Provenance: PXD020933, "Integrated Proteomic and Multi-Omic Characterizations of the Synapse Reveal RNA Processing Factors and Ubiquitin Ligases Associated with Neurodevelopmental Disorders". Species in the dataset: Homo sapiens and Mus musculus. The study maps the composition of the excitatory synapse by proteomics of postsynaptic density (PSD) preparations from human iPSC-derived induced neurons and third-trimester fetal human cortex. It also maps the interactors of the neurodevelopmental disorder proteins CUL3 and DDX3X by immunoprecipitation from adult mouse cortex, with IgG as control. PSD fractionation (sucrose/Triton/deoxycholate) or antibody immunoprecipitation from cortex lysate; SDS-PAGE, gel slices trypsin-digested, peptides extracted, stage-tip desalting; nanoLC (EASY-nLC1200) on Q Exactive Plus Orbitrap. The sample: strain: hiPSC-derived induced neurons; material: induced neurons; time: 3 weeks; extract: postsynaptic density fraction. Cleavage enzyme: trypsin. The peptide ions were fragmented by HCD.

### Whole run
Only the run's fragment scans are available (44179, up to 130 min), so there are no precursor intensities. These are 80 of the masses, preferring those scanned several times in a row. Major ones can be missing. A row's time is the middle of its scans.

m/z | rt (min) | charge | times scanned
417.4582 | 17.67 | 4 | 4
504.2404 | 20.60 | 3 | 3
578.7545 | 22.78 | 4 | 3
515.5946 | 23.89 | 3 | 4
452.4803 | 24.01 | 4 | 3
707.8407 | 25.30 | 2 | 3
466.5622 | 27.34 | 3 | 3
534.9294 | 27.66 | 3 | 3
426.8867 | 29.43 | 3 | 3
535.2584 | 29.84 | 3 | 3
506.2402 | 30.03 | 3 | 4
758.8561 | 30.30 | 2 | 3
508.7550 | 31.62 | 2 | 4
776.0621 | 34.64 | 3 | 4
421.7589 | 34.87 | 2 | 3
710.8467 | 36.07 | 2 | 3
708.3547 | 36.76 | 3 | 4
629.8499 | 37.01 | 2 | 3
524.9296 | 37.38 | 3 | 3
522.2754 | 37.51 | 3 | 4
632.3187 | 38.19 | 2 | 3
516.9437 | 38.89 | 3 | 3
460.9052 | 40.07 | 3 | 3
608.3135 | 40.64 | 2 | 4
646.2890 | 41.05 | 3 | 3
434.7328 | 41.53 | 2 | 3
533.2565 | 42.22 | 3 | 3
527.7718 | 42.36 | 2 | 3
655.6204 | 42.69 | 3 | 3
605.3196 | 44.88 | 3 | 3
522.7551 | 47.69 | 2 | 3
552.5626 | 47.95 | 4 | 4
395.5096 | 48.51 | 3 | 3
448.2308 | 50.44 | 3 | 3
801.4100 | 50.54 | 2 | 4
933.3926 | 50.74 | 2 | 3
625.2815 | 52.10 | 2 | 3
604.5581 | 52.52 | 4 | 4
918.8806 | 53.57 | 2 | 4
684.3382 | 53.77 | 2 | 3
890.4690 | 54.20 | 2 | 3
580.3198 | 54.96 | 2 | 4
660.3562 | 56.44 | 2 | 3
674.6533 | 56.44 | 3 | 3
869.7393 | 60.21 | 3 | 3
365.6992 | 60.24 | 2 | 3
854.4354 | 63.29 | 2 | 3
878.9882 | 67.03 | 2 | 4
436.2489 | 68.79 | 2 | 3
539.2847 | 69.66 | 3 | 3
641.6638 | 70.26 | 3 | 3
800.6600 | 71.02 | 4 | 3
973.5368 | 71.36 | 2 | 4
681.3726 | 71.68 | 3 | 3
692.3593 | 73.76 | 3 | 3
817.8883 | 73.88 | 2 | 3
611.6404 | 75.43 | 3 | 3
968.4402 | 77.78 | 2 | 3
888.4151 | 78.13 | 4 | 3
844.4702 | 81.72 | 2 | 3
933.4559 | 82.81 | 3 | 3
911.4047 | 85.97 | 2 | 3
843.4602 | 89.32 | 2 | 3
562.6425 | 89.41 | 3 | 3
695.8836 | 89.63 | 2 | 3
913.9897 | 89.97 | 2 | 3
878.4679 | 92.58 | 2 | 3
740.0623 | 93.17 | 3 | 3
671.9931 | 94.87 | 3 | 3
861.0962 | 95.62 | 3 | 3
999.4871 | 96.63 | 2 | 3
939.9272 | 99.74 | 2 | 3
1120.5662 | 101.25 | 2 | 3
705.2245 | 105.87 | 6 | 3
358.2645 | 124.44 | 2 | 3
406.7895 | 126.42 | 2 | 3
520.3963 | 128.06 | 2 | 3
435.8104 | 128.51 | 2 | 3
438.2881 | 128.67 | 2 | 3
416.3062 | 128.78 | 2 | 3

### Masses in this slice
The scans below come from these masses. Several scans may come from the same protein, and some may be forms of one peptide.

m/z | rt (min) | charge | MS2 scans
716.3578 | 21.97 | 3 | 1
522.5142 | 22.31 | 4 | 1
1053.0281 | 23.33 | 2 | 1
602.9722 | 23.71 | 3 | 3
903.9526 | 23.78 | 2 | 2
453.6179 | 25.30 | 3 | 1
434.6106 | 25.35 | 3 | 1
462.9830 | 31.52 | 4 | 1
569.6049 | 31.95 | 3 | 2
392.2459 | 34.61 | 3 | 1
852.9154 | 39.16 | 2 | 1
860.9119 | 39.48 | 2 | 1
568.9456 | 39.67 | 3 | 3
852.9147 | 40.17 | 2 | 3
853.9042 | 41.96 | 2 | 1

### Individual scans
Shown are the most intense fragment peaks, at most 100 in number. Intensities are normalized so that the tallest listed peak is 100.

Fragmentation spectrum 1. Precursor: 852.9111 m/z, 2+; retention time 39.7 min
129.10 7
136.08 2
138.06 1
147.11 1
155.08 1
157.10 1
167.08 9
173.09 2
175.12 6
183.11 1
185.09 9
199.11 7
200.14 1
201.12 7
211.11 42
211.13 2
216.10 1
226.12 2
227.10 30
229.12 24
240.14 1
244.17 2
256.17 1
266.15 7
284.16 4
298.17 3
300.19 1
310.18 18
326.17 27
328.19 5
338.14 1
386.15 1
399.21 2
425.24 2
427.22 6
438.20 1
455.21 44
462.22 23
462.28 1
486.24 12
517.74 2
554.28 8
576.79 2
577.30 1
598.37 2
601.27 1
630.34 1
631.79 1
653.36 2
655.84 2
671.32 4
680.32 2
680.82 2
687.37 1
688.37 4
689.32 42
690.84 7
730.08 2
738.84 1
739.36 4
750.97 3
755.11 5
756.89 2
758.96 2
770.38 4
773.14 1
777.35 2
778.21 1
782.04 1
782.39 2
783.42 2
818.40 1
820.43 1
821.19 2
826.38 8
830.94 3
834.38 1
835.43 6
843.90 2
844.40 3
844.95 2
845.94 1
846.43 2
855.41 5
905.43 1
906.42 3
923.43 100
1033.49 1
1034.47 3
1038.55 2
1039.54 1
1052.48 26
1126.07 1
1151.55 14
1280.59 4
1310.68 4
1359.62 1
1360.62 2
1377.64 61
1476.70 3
Ranked matches: {"(+26)-TTVPEVEPPQDSHSR": "strong, 90%"}
Protein: Peripherin (PRPH, P41219)
What each peak is: 923.43 [y(8)], 1377.64 [y(12)], 455.21 [internal PEVE], 689.32 [y(12)++], 211.11 [b(2)-H2O], 227.10 [internal PE], 326.17 [internal VPE], 1052.48 [y(9)], 229.12 [b(2)], 462.22 [y(8)++], 310.18 [b(3)-H2O], 1151.55 [y(10)], 486.24 [y(4)], 554.28 [b(5)], 826.38 [y(7)], 199.11 [internal PE-CO], 201.12 [a(2)], 175.12 [y(1)], 427.22 [internal TVPE], 328.19 [b(3)], 1280.59 [y(11)], 906.42 [y(8)-NH3], 844.40 [prec-NH3++], 1034.47 [y(9)-H2O], 1476.70 [y(13)], 298.17 [internal TVP], 1360.62 [y(12)-NH3], 782.39 [b(7)], 843.90 [prec-H2O++], 517.74 [y(9)-H2O++], 226.12 [internal PQ], 399.21 [y(3)], 653.36 [b(6)], 680.82 [y(12)-NH3++], 680.32 [y(12)-H2O++], 425.24 [b(4)], 905.43 [y(8)-H2O], 1359.62 [y(12)-H2O], 631.79 [y(11)-H2O++], 300.19 [a(3)], 601.27 [y(5)], 438.20 [internal PPQD]

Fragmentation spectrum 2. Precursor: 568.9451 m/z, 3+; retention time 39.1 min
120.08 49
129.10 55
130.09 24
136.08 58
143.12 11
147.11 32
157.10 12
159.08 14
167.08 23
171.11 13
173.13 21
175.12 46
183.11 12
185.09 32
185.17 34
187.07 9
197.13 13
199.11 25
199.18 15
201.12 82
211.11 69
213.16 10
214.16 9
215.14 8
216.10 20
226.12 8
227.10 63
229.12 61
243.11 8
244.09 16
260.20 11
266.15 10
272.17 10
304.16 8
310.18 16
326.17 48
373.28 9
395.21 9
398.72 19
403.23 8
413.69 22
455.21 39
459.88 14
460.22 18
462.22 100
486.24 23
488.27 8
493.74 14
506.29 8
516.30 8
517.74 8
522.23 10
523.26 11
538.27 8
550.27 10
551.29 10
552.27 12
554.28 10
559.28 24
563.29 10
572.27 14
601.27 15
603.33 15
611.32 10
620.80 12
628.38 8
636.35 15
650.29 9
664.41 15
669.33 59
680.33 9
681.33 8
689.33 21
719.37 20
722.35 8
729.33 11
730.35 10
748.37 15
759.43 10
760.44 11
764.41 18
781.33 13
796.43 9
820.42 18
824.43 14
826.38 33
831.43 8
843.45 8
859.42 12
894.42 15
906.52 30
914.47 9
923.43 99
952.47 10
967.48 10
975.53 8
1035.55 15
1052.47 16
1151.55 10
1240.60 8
The same neutral mass as scan 1, at another charge. Shared peaks include that scan's y(4), y(5), y(7), y(8), y(8)++, y(9), y(10) and y(12)++.
Ranked matches: {"(+26)-TTVPEVEPPQDSHSR": "strong, 85%", "another sequence or form": "very weak, 15%"}
Protein: Peripherin (PRPH, P41219)
What each peak is: 462.22 [y(8)++], 923.43 [y(8)], 201.12 [a(2)], 211.11 [b(2)-H2O], 229.12 [b(2)], 326.17 [internal VPE], 175.12 [y(1)], 455.21 [internal PEVE], 826.38 [y(7)], 486.24 [y(4)], 413.69 [y(7)++], 689.33 [y(12)++], 460.22 [y(12)+++ isotope], 310.18 [b(3)-H2O], 1052.47 [y(9)], 601.27 [y(5)], 459.88 [y(12)+++], 552.27 [internal PEVEP], 729.33 [y(6)], 554.28 [b(5)], 730.35 [y(13)-NH3++], 1151.55 [y(10)], 517.74 [y(9)-H2O++]

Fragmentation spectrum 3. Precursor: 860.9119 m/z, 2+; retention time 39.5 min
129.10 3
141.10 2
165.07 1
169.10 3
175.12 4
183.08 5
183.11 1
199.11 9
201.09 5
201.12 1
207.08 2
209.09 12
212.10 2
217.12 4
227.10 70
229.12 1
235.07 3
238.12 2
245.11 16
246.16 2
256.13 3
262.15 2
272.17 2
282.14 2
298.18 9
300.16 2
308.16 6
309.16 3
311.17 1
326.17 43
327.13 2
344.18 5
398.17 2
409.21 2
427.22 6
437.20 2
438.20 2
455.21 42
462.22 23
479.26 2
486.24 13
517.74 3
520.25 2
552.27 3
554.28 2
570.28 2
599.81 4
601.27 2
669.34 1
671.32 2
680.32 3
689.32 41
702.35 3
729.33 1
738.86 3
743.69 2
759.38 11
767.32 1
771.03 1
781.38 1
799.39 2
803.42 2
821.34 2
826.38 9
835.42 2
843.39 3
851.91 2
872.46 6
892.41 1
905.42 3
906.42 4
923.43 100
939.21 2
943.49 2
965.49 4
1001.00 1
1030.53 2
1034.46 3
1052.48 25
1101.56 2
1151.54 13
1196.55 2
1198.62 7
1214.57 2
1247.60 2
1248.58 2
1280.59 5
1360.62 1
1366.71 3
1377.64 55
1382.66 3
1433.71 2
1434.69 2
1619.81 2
Against scan 2, this peptide measures about 16.00 Da heavier. Shared peaks include that scan's y(5), y(6), y(7), y(8), y(8)++, y(9), y(10) and y(12)++. Moved by the same mass: that scan's b(2) to 245.11, b(5) to 570.28.
Ranked matches: {"(ac)-TTVPEVEPPQDSHSR": "strong, 90%"}
Protein: Peripherin (PRPH, P41219)
What each peak is: 923.43 [y(8)], 227.10 [b(2)-H2O], 1377.64 [y(12)], 326.17 [b(3)-H2O], 455.21 [internal PEVE], 689.32 [y(12)++], 1052.48 [y(9)], 462.22 [y(8)++], 245.11 [b(2)], 486.24 [y(4)], 1151.54 [y(10)], 298.18 [internal TVP], 826.38 [y(7)], 427.22 [internal TVPE], 1280.59 [y(11)], 344.18 [b(3)], 217.12 [a(2)], 175.12 [y(1)], 552.27 [b(5)-H2O], 1034.46 [y(9)-H2O], 680.32 [y(12)-H2O++], 738.86 [y(13)++], 905.42 [y(8)-H2O], 517.74 [y(9)-H2O++], 438.20 [internal PPQD], 570.28 [b(5)], 601.27 [y(5)], 262.15 [y(2)], 851.91 [prec-H2O++], 729.33 [y(6)], 183.11 [internal TV-H2O], 669.34 [b(6)], 201.12 [internal TV], 1360.62 [y(12)-NH3], 229.12 [internal EV]

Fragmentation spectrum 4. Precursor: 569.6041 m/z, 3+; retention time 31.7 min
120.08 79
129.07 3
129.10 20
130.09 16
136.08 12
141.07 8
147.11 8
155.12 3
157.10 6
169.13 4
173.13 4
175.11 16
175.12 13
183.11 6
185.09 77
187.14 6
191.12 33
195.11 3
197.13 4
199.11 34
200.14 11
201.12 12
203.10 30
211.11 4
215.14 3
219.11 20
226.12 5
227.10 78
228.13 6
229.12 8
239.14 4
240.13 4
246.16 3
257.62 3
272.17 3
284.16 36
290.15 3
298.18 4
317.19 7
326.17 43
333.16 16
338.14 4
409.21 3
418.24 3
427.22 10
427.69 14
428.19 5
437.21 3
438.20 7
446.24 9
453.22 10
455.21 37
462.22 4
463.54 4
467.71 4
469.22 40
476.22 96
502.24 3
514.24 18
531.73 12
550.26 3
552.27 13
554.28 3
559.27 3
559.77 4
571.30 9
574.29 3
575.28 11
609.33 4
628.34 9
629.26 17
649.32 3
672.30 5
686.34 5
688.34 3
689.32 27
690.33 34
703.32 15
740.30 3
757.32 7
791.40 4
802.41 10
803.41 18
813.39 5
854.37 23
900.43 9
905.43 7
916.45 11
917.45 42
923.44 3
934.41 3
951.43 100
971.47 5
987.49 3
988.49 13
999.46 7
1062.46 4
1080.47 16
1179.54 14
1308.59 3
Ranked matches: {"TTVPEVEPPQDSHS(fo)R": "moderate, 80%", "TTVPEVEPPQDS(fo)HSR": "very weak, 10%"}
Protein: Peripherin (PRPH, P41219)
What each peak is for the leading candidate: 951.43 [y(8)], 476.22 [y(8)++], 185.09 [b(2)-H2O], 326.17 [internal VPE], 469.22 [y(12)+++], 455.21 [internal PEVE], 284.16 [b(3)-H2O], 203.10 [b(2)], 854.37 [y(7)], 514.24 [y(4)], 629.26 [y(5)], 175.11 [a(2)], 1080.47 [y(9)], 703.32 [y(12)++], 427.69 [y(7)++], 1179.54 [y(10)], 552.27 [internal PEVEP], 175.12 [y(1)], 531.73 [y(9)-H2O++], 427.22 [internal TVPE], 757.32 [y(6)], 438.20 [internal PPQD], 609.33 [b(6)-H2O], 298.18 [internal TVP], 467.71 [y(8)-NH3++], 1062.46 [y(9)-H2O], 257.62 [y(4)++], 290.15 [y(2)], 1308.59 [y(11)], 649.32 [internal PEVEPP], 740.30 [y(6)-NH3], 502.24 [y(13)+++], 934.41 [y(8)-NH3]

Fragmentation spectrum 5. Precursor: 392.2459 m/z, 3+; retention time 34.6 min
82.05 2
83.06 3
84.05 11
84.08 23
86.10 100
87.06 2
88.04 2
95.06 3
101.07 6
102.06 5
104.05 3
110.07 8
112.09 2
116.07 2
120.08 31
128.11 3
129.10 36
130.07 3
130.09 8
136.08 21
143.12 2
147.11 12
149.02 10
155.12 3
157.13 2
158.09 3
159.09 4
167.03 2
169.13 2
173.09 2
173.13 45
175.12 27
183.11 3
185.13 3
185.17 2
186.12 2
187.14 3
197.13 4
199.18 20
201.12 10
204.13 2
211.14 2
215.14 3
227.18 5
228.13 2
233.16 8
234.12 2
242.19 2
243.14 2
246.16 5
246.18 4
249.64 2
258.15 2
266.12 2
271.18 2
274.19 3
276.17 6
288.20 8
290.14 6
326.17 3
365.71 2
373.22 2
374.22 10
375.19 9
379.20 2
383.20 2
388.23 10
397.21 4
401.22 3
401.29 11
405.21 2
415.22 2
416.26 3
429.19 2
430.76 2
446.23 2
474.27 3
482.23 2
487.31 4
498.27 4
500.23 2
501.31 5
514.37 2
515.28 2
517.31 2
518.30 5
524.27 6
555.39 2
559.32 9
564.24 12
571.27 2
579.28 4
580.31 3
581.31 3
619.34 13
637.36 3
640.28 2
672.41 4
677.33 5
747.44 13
Ranked matches: {"TVLIKTIETR isolated at M+1": "very strong, 99%"}
Protein: Peripherin (PRPH, P41219)
What each peak is: 86.10 [imm L/I], 173.13 [a(2)], 175.12 [y(1)], 84.08 [imm K-NH3], 619.34 [y(5)], 747.44 [y(6)], 84.05 [imm E-H2O], 201.12 [b(2)], 374.22 [y(6)++], 276.17 [y(2)], 518.30 [y(4)], 102.06 [imm E], 487.31 [y(8)++], 158.09 [y(1)-NH3], 183.11 [b(2)-H2O], 555.39 [b(5)], 405.21 [y(3)], 365.71 [y(6)-NH3++], 430.76 [y(7)++], 112.09 [imm R-NH3]

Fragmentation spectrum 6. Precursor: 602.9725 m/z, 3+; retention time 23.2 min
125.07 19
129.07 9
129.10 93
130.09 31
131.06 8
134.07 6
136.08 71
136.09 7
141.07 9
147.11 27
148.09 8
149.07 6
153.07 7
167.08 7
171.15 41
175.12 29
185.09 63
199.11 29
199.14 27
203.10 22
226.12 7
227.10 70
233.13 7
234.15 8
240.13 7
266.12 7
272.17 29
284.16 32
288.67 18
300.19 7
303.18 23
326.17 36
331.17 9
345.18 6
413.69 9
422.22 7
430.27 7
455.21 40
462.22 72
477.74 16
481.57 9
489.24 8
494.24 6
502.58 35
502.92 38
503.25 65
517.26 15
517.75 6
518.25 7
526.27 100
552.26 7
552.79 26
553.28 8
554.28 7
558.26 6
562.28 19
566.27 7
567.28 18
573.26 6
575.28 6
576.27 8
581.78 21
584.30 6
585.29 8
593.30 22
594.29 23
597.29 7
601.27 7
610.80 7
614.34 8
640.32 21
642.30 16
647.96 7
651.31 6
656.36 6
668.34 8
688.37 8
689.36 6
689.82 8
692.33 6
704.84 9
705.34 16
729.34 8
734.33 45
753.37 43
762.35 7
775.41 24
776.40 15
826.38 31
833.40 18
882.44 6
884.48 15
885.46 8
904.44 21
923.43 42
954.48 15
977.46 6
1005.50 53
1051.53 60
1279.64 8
Ranked matches: {"TTVPEVEPPQDSHSRK": "very strong, 99%"}
Protein: Peripherin (PRPH, P41219)
What each peak is: 526.27 [y(9)++], 129.10 [y(1)-H2O], 503.25 [y(13)+++ 2nd isotope], 185.09 [b(2)-H2O], 1051.53 [y(9)], 753.37 [y(13)++], 455.21 [internal PEVE], 502.92 [y(13)+++ isotope], 326.17 [internal VPE], 502.58 [y(13)+++], 284.16 [b(3)-H2O], 130.09 [y(1)-NH3], 147.11 [y(1)], 203.10 [b(2)], 640.32 [y(11)++], 581.78 [y(10)-H2O++], 477.74 [y(8)++], 517.26 [y(9)-H2O++], 954.48 [y(8)], 704.84 [y(12)++], 614.34 [y(5)], 1279.64 [y(11)], 552.26 [internal PEVEP], 597.29 [prec-NH3+++]

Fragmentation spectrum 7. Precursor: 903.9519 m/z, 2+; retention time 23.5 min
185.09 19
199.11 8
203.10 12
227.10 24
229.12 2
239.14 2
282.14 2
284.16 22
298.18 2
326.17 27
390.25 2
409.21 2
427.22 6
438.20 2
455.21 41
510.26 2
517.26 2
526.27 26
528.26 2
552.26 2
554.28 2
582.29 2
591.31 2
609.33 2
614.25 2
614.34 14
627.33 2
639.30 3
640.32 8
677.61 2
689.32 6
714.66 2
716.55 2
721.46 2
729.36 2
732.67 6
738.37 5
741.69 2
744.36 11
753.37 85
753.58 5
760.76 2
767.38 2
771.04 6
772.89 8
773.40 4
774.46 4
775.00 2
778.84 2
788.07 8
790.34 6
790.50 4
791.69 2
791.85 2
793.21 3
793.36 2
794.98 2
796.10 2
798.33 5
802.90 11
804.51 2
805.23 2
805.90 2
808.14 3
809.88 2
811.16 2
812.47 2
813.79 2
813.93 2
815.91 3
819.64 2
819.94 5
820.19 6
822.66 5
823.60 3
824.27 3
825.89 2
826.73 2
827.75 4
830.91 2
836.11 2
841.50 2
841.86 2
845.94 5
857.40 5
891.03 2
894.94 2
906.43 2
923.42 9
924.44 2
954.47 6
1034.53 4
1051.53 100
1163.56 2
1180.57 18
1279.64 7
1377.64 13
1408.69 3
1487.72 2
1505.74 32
The same neutral mass as scan 6, in a different charge state and at about the same time. Recurring here: scan 6's b(2), y(5), y(8), y(9), y(9)++, y(11), y(11)++ and y(13)++.
Ranked matches: {"TTVPEVEPPQDSHSRK": "very strong, 99%"}
Protein: Peripherin (PRPH, P41219)
What each peak is: 1051.53 [y(9)], 753.37 [y(13)++], 455.21 [internal PEVE], 1505.74 [y(13)], 326.17 [internal VPE], 526.27 [y(9)++], 227.10 [internal PE], 284.16 [b(3)-H2O], 185.09 [b(2)-H2O], 1180.57 [y(10)], 614.34 [y(5)], 203.10 [b(2)], 744.36 [y(13)-H2O++], 802.90 [y(14)++], 199.11 [internal PE-CO], 640.32 [y(11)++], 1279.64 [y(11)], 427.22 [internal TVPE], 954.47 [y(8)], 738.37 [b(7)-H2O], 1408.69 [y(12)], 609.33 [b(6)-H2O], 438.20 [internal PPQD], 517.26 [y(9)-H2O++], 1487.72 [y(13)-H2O], 894.94 [prec-H2O++], 552.26 [internal PEVEP], 627.33 [b(6)], 729.36 [y(6)], 528.26 [b(5)], 298.18 [internal TVP], 229.12 [internal EV], 390.25 [y(3)], 510.26 [b(5)-H2O]

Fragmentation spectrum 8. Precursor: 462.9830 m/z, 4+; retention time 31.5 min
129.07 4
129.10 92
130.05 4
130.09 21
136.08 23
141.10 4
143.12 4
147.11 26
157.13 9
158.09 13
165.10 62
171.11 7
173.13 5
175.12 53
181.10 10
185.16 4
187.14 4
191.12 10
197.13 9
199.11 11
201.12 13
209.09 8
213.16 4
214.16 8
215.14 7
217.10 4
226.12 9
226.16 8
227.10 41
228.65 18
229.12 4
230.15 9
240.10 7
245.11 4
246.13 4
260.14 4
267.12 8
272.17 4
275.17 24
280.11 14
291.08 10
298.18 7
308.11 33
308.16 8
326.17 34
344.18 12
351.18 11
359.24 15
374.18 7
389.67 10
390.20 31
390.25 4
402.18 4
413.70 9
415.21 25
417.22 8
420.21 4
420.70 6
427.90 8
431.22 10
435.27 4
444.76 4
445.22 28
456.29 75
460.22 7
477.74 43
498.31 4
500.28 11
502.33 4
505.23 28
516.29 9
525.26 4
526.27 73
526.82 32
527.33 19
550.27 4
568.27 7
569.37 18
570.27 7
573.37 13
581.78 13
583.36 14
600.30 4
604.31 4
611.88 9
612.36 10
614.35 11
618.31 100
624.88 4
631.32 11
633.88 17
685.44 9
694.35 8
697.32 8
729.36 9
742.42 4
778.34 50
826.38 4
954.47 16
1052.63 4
Against scan 6, the neutral mass is about 42.01 Da heavier. Shared peaks include scan 6's y(1), y(8), y(8)++ and y(9)++. Moved by the same mass: that scan's b(2) to 245.11.
Ranked matches: {"(ac)-TTVPEVEPPQDSHSRK": "strong, 90%"}
Protein: Peripherin (PRPH, P41219)
What each peak is: 129.10 [y(1)-H2O], 526.27 [y(9)++], 477.74 [y(8)++], 227.10 [b(2)-H2O], 326.17 [b(3)-H2O], 147.11 [y(1)], 130.09 [y(1)-NH3], 954.47 [y(8)], 581.78 [y(10)-H2O++], 344.18 [b(3)], 351.18 [y(9)+++], 631.32 [y(11)-H2O++], 729.36 [y(6)], 298.18 [internal TVP], 568.27 [b(15)+++], 570.27 [b(5)], 420.70 [y(7)-NH3++], 245.11 [b(2)], 420.21 [y(7)-H2O++], 390.25 [y(3)]

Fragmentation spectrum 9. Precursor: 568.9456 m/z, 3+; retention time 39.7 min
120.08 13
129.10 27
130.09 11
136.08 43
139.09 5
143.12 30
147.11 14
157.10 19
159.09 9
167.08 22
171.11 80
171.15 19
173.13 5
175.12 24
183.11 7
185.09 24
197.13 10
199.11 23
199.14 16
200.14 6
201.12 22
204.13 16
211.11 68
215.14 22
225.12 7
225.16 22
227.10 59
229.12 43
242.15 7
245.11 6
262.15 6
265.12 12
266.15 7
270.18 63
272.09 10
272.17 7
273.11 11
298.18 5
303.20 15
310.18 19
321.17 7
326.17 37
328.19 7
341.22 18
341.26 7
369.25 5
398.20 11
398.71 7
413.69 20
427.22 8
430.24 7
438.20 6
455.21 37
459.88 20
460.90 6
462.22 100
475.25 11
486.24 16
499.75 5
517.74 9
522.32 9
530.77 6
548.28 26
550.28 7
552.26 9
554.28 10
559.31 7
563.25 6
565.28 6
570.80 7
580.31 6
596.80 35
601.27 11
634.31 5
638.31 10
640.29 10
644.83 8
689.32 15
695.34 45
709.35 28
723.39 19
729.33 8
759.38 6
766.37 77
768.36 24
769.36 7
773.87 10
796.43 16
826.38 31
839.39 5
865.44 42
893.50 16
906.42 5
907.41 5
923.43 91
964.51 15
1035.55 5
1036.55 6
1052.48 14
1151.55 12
The same precursor as scan 2. The peaks in common include that scan's y(7), y(7)++, y(8), y(8)++, y(9), y(10), y(12)++ and y(12)+++.
Ranked matches: {"(+26)-TTVPEVEPPQDSHSR": "strong, 85%", "another sequence or form": "very weak, 15%"}
Protein: Peripherin (PRPH, P41219)
What each peak is: 462.22 [y(8)++], 923.43 [y(8)], 211.11 [b(2)-H2O], 229.12 [b(2)], 326.17 [internal VPE], 455.21 [internal PEVE], 826.38 [y(7)], 175.12 [y(1)], 201.12 [a(2)], 459.88 [y(12)+++], 413.69 [y(7)++], 310.18 [b(3)-H2O], 486.24 [y(4)], 689.32 [y(12)++], 1052.48 [y(9)], 1151.55 [y(10)], 601.27 [y(5)], 554.28 [b(5)], 552.26 [internal PEVEP], 517.74 [y(9)-H2O++], 427.22 [internal TVPE], 729.33 [y(6)], 328.19 [b(3)], 438.20 [internal PPQD], 262.15 [y(2)], 298.18 [internal TVP]

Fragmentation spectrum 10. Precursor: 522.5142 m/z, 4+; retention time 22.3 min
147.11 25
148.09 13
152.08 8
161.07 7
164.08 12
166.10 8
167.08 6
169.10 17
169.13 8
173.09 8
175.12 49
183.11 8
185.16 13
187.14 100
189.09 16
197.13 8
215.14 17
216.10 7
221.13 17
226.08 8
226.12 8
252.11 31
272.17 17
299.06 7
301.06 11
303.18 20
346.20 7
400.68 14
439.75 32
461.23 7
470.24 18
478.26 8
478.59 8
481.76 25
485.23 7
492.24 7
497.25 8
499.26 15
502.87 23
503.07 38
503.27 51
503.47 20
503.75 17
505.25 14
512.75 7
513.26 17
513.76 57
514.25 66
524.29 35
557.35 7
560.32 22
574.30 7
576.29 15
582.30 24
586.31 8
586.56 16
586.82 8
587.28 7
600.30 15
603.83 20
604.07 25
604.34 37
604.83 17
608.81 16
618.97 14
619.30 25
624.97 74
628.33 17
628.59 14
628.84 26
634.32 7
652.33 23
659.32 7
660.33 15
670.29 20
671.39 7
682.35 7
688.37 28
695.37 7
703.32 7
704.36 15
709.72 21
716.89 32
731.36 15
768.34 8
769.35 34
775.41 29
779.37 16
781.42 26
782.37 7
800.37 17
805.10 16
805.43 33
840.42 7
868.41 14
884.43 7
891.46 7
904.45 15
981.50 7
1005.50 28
Ranked matches: {"TIETRN(-nh3)GEVVTESQKEQR": "moderate, 65%", "another sequence or form": "very weak, 35%"}
Protein: Peripherin (PRPH, P41219), if the peptide is right
What each peak is: 187.14 [a(2)], 624.97 [y(16)+++], 175.12 [y(1)], 775.41 [y(6)], 1005.50 [y(8)], 688.37 [y(5)], 560.32 [y(4)], 303.18 [y(2)], 215.14 [b(2)], 904.45 [y(7)], 197.13 [b(2)-H2O], 492.24 [b(9)++]

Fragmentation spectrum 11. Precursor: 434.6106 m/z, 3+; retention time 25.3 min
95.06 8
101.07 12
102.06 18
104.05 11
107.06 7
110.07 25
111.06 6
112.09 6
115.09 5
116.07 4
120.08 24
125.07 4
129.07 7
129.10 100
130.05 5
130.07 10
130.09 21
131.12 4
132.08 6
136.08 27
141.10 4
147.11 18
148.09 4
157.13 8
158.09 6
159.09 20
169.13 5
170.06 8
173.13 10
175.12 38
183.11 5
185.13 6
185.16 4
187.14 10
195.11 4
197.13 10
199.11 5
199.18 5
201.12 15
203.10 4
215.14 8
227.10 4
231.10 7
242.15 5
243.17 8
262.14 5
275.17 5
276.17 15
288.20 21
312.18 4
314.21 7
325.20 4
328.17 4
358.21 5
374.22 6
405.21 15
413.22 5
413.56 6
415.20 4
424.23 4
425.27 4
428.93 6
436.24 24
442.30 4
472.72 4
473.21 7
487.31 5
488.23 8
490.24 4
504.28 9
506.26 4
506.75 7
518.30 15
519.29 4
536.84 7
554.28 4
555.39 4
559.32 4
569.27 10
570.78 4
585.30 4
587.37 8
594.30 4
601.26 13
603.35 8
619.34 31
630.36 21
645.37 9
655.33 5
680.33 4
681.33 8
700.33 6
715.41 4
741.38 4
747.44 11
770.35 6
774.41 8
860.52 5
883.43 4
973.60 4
Ranked matches: {"KTVLIKTIETR": "very strong, 99%"}
Protein: Peripherin (PRPH, P41219)
What each peak is: 175.12 [y(1)], 619.34 [y(5)], 102.06 [imm E], 276.17 [y(2)], 405.21 [y(3)], 518.30 [y(4)], 747.44 [y(6)], 587.37 [y(10)++], 536.84 [y(9)++], 158.09 [y(1)-NH3], 428.93 [prec-NH3+++], 112.09 [imm R-NH3], 374.22 [y(6)++], 487.31 [y(8)++], 860.52 [y(7)], 555.39 [b(5)], 442.30 [b(4)], 425.27 [b(4)-NH3], 973.60 [y(8)]

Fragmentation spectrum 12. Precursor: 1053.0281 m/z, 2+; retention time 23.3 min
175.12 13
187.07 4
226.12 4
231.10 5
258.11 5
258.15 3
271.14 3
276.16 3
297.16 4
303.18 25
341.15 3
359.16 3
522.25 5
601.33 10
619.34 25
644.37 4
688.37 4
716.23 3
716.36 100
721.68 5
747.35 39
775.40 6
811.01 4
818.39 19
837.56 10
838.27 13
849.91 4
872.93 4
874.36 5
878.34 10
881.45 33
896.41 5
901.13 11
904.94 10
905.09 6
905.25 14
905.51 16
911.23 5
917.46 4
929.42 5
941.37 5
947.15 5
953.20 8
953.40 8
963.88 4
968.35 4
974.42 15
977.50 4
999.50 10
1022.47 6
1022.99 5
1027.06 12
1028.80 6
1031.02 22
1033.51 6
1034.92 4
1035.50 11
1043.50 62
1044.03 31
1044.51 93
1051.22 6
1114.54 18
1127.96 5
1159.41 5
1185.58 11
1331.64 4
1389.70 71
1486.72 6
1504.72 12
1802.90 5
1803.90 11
Ranked matches: {"TIETRN(deam)GEVVTESQKEQR": "moderate, 65%", "another sequence or form": "very weak, 35%"}
Protein: Peripherin (PRPH, P41219), if the peptide is right
What each peak is: 716.36 [b(6)], 1044.51 [prec-NH3++], 1389.70 [y(12)], 881.45 [y(15)++], 1044.03 [prec-H2O++], 303.18 [y(2)], 175.12 [y(1)], 1504.72 [y(13)], 601.33 [b(5)], 775.40 [y(6)], 1486.72 [y(13)-H2O], 1802.90 [b(16)], 258.11 [internal EQ], 231.10 [internal ET], 187.07 [internal GE], 688.37 [y(5)], 872.93 [y(15)-NH3++], 258.15 [internal KE]

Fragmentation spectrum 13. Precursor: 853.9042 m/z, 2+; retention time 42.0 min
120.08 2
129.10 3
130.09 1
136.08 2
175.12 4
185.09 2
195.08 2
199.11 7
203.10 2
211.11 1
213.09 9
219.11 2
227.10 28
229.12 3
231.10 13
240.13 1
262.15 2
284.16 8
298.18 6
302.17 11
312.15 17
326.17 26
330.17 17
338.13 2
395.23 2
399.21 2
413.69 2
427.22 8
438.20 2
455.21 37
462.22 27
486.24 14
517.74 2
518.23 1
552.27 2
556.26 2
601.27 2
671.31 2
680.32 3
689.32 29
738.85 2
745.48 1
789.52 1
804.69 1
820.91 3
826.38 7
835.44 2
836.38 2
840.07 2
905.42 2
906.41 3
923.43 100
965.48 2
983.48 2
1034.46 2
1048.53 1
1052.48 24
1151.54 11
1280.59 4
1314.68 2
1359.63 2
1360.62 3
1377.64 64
Compared with scan 9, this peptide measures about 1.98 Da heavier. The peaks in common include scan 9's y(5), y(7), y(7)++, y(8), y(8)++, y(9), y(10) and y(12)++. Moved by the same mass: scan 9's b(2) to 231.10, b(3) to 330.17, b(5) to 556.26.
Ranked matches: {"(fo)-TTVPEVEPPQDSHSR": "strong, 85%", "another sequence or form": "very weak, 15%"}
Protein: Peripherin (PRPH, P41219)
What each peak is: 923.43 [y(8)], 1377.64 [y(12)], 455.21 [internal PEVE], 689.32 [y(12)++], 227.10 [internal PE], 462.22 [y(8)++], 326.17 [internal VPE], 1052.48 [y(9)], 330.17 [b(3)], 312.15 [b(3)-H2O], 486.24 [y(4)], 231.10 [b(2)], 302.17 [a(3)], 1151.54 [y(10)], 213.09 [b(2)-H2O], 427.22 [b(4)], 199.11 [internal PE-CO], 826.38 [y(7)], 298.18 [internal TVP], 175.12 [y(1)], 1280.59 [y(11)], 229.12 [internal EV], 906.41 [y(8)-NH3], 1360.62 [y(12)-NH3], 680.32 [y(12)-H2O++], 262.15 [y(2)], 517.74 [y(9)-H2O++], 1034.46 [y(9)-H2O], 438.20 [internal PPQD], 905.42 [y(8)-H2O], 552.27 [internal PEVEP], 1359.63 [y(12)-H2O], 601.27 [y(5)], 738.85 [y(13)++], 203.10 [a(2)], 413.69 [y(7)++], 556.26 [b(5)], 399.21 [y(3)], 211.11 [internal EV-H2O], 518.23 [y(9)-NH3++]

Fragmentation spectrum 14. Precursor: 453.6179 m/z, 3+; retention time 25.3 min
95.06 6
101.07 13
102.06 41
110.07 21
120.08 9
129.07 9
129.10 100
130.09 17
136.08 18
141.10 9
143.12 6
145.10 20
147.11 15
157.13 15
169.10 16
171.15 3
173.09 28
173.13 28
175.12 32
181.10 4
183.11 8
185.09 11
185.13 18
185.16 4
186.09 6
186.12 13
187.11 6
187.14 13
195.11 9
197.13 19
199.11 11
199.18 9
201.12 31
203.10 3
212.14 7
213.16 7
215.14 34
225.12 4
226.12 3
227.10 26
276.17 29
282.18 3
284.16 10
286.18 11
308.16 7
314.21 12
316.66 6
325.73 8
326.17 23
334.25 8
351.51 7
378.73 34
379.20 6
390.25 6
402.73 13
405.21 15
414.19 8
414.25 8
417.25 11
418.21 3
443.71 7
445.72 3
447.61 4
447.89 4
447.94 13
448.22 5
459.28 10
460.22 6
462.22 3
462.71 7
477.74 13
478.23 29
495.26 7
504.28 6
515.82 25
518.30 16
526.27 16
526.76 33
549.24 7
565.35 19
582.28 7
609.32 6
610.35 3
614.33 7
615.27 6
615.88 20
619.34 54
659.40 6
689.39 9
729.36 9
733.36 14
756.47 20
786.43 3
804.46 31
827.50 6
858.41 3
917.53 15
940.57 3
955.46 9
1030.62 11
Against scan 11, this peptide measures about 57.02 Da heavier. The peaks in common include scan 11's y(1), y(2), y(3), y(4) and y(5). Shifted by that mass, divided by the ion's charge: scan 11's y(6) to 804.46, y(6)++ to 402.73, y(8) to 1030.62, y(8)++ to 515.82, y(9)++ to 565.35.
Ranked matches: {"KTVLIK(cam)TIETR": "strong, 90%"}
Protein: Peripherin (PRPH, P41219)
What each peak is: 619.34 [y(5)], 102.06 [imm E], 175.12 [y(1)], 804.46 [y(6)], 276.17 [y(2)], 515.82 [y(8)++], 615.88 [y(10)++], 565.35 [y(9)++], 518.30 [y(4)], 405.21 [y(3)], 402.73 [y(6)++], 447.94 [prec-NH3+++], 314.21 [internal TVL], 1030.62 [y(8)], 459.28 [y(7)++], 212.14 [b(2)-H2O], 447.61 [prec-H2O+++]

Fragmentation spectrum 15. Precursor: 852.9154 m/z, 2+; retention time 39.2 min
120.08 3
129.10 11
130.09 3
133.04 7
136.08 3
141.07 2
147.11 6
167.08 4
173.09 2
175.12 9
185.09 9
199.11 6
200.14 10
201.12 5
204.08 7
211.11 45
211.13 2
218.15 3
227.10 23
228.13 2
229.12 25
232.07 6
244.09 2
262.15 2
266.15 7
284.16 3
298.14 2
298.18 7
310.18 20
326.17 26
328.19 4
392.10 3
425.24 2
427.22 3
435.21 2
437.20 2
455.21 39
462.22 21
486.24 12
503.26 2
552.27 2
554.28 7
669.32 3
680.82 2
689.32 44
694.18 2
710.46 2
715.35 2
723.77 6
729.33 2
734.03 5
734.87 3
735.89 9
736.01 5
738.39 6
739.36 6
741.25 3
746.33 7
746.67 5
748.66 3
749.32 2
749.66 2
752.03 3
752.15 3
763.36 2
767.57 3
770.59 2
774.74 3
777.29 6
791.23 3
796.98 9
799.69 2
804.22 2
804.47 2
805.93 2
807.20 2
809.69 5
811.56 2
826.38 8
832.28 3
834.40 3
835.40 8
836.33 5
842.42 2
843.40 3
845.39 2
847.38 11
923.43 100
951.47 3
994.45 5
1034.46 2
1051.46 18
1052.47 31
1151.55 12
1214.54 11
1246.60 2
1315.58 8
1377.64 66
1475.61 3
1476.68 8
The same neutral mass as scan 9, in a different charge state. Recurring here: scan 9's y(4), y(6), y(7), y(8), y(8)++, y(9), y(10) and y(12)++.
Ranked matches: {"(+26)-TTVPEVEPPQDSHSR": "strong, 90%"}
Protein: Peripherin (PRPH, P41219)
What each peak is: 923.43 [y(8)], 1377.64 [y(12)], 211.11 [b(2)-H2O], 689.32 [y(12)++], 455.21 [internal PEVE], 1052.47 [y(9)], 326.17 [internal VPE], 229.12 [b(2)], 227.10 [internal PE], 462.22 [y(8)++], 310.18 [b(3)-H2O], 1151.55 [y(10)], 486.24 [y(4)], 175.12 [y(1)], 826.38 [y(7)], 554.28 [b(5)], 298.18 [internal TVP], 199.11 [internal PE-CO], 201.12 [a(2)], 328.19 [b(3)], 427.22 [internal TVPE], 1034.46 [y(9)-H2O], 729.33 [y(6)], 425.24 [b(4)], 552.27 [internal PEVEP], 262.15 [y(2)], 244.09 [internal QD]

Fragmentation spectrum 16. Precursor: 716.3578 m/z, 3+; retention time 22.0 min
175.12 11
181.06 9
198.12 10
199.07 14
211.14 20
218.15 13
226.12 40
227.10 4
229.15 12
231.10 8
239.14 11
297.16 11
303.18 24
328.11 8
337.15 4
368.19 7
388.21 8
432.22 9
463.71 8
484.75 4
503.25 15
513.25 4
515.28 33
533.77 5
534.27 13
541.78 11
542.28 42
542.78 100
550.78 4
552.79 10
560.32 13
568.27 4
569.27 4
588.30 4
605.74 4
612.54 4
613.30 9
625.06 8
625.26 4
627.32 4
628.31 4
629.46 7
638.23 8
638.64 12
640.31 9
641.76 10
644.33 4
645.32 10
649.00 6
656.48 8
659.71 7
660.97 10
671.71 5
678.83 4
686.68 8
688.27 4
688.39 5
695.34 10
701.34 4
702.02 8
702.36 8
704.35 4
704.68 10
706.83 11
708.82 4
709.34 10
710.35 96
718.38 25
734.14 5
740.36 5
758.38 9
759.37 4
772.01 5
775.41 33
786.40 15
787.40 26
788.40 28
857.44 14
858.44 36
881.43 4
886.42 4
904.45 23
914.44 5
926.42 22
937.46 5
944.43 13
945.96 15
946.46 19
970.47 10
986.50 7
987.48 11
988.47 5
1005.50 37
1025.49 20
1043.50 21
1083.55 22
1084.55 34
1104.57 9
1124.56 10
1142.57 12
Ranked matches: {"(carb)-TIETRNGEVVTESQKEQR": "moderate, 80%", "another sequence or form": "very weak, 20%"}
Protein: Peripherin (PRPH, P41219), if the peptide is right
What each peak is: 710.35 [prec-H2O+++], 1005.50 [y(8)], 858.44 [b(15)++], 775.41 [y(6)], 303.18 [y(2)], 904.45 [y(7)], 926.42 [b(8)-H2O], 1043.50 [b(9)], 1025.49 [b(9)-H2O], 503.25 [y(8)++], 944.43 [b(8)], 560.32 [y(4)], 1142.57 [b(10)], 987.48 [y(8)-H2O], 175.12 [y(1)], 1124.56 [b(10)-H2O], 552.79 [y(9)++], 695.34 [y(12)++], 613.30 [b(11)-H2O++], 758.38 [b(6)], 432.22 [y(3)], 1104.57 [y(9)], 388.21 [y(6)++], 463.71 [b(8)-H2O++], 688.39 [y(5)], 740.36 [b(6)-H2O], 988.47 [y(8)-NH3], 914.44 [b(16)-NH3++], 627.32 [b(5)-NH3], 513.25 [b(9)-H2O++], 644.33 [b(5)], 886.42 [y(7)-H2O]

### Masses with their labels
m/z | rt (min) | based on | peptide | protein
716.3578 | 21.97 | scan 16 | (carb)-TIETRNGEVVTESQKEQR (uncertain) | PRPH, if the peptide is right
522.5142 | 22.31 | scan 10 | TIETRN(-nh3)GEVVTESQKEQR (uncertain) | PRPH, if the peptide is right
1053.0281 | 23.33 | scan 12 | TIETRN(deam)GEVVTESQKEQR (uncertain) | PRPH, if the peptide is right
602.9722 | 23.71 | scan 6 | TTVPEVEPPQDSHSRK | PRPH
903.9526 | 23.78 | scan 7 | TTVPEVEPPQDSHSRK | PRPH
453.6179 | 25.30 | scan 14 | KTVLIK(cam)TIETR | PRPH
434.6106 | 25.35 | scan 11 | KTVLIKTIETR | PRPH
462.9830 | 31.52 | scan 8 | (ac)-TTVPEVEPPQDSHSRK | PRPH
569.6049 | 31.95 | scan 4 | TTVPEVEPPQDSHS(fo)R (site uncertain) | PRPH
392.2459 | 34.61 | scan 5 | TVLIKTIETR isolated at M+1 | PRPH
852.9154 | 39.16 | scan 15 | (+26)-TTVPEVEPPQDSHSR | PRPH
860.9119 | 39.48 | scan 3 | (ac)-TTVPEVEPPQDSHSR | PRPH
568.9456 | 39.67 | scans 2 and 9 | (+26)-TTVPEVEPPQDSHSR | PRPH
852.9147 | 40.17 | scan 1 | (+26)-TTVPEVEPPQDSHSR | PRPH
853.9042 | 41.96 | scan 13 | (fo)-TTVPEVEPPQDSHSR | PRPH

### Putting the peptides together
- Scans 1, 2, 3, 4, 5, 6, 7, 8, 9, 11, 13, 14 and 15: 4 peptides of Peripherin (PRPH, P41219). These scans cover residues 421-446 of its 470 residues. Scans 10, 12 and 16 may belong here too.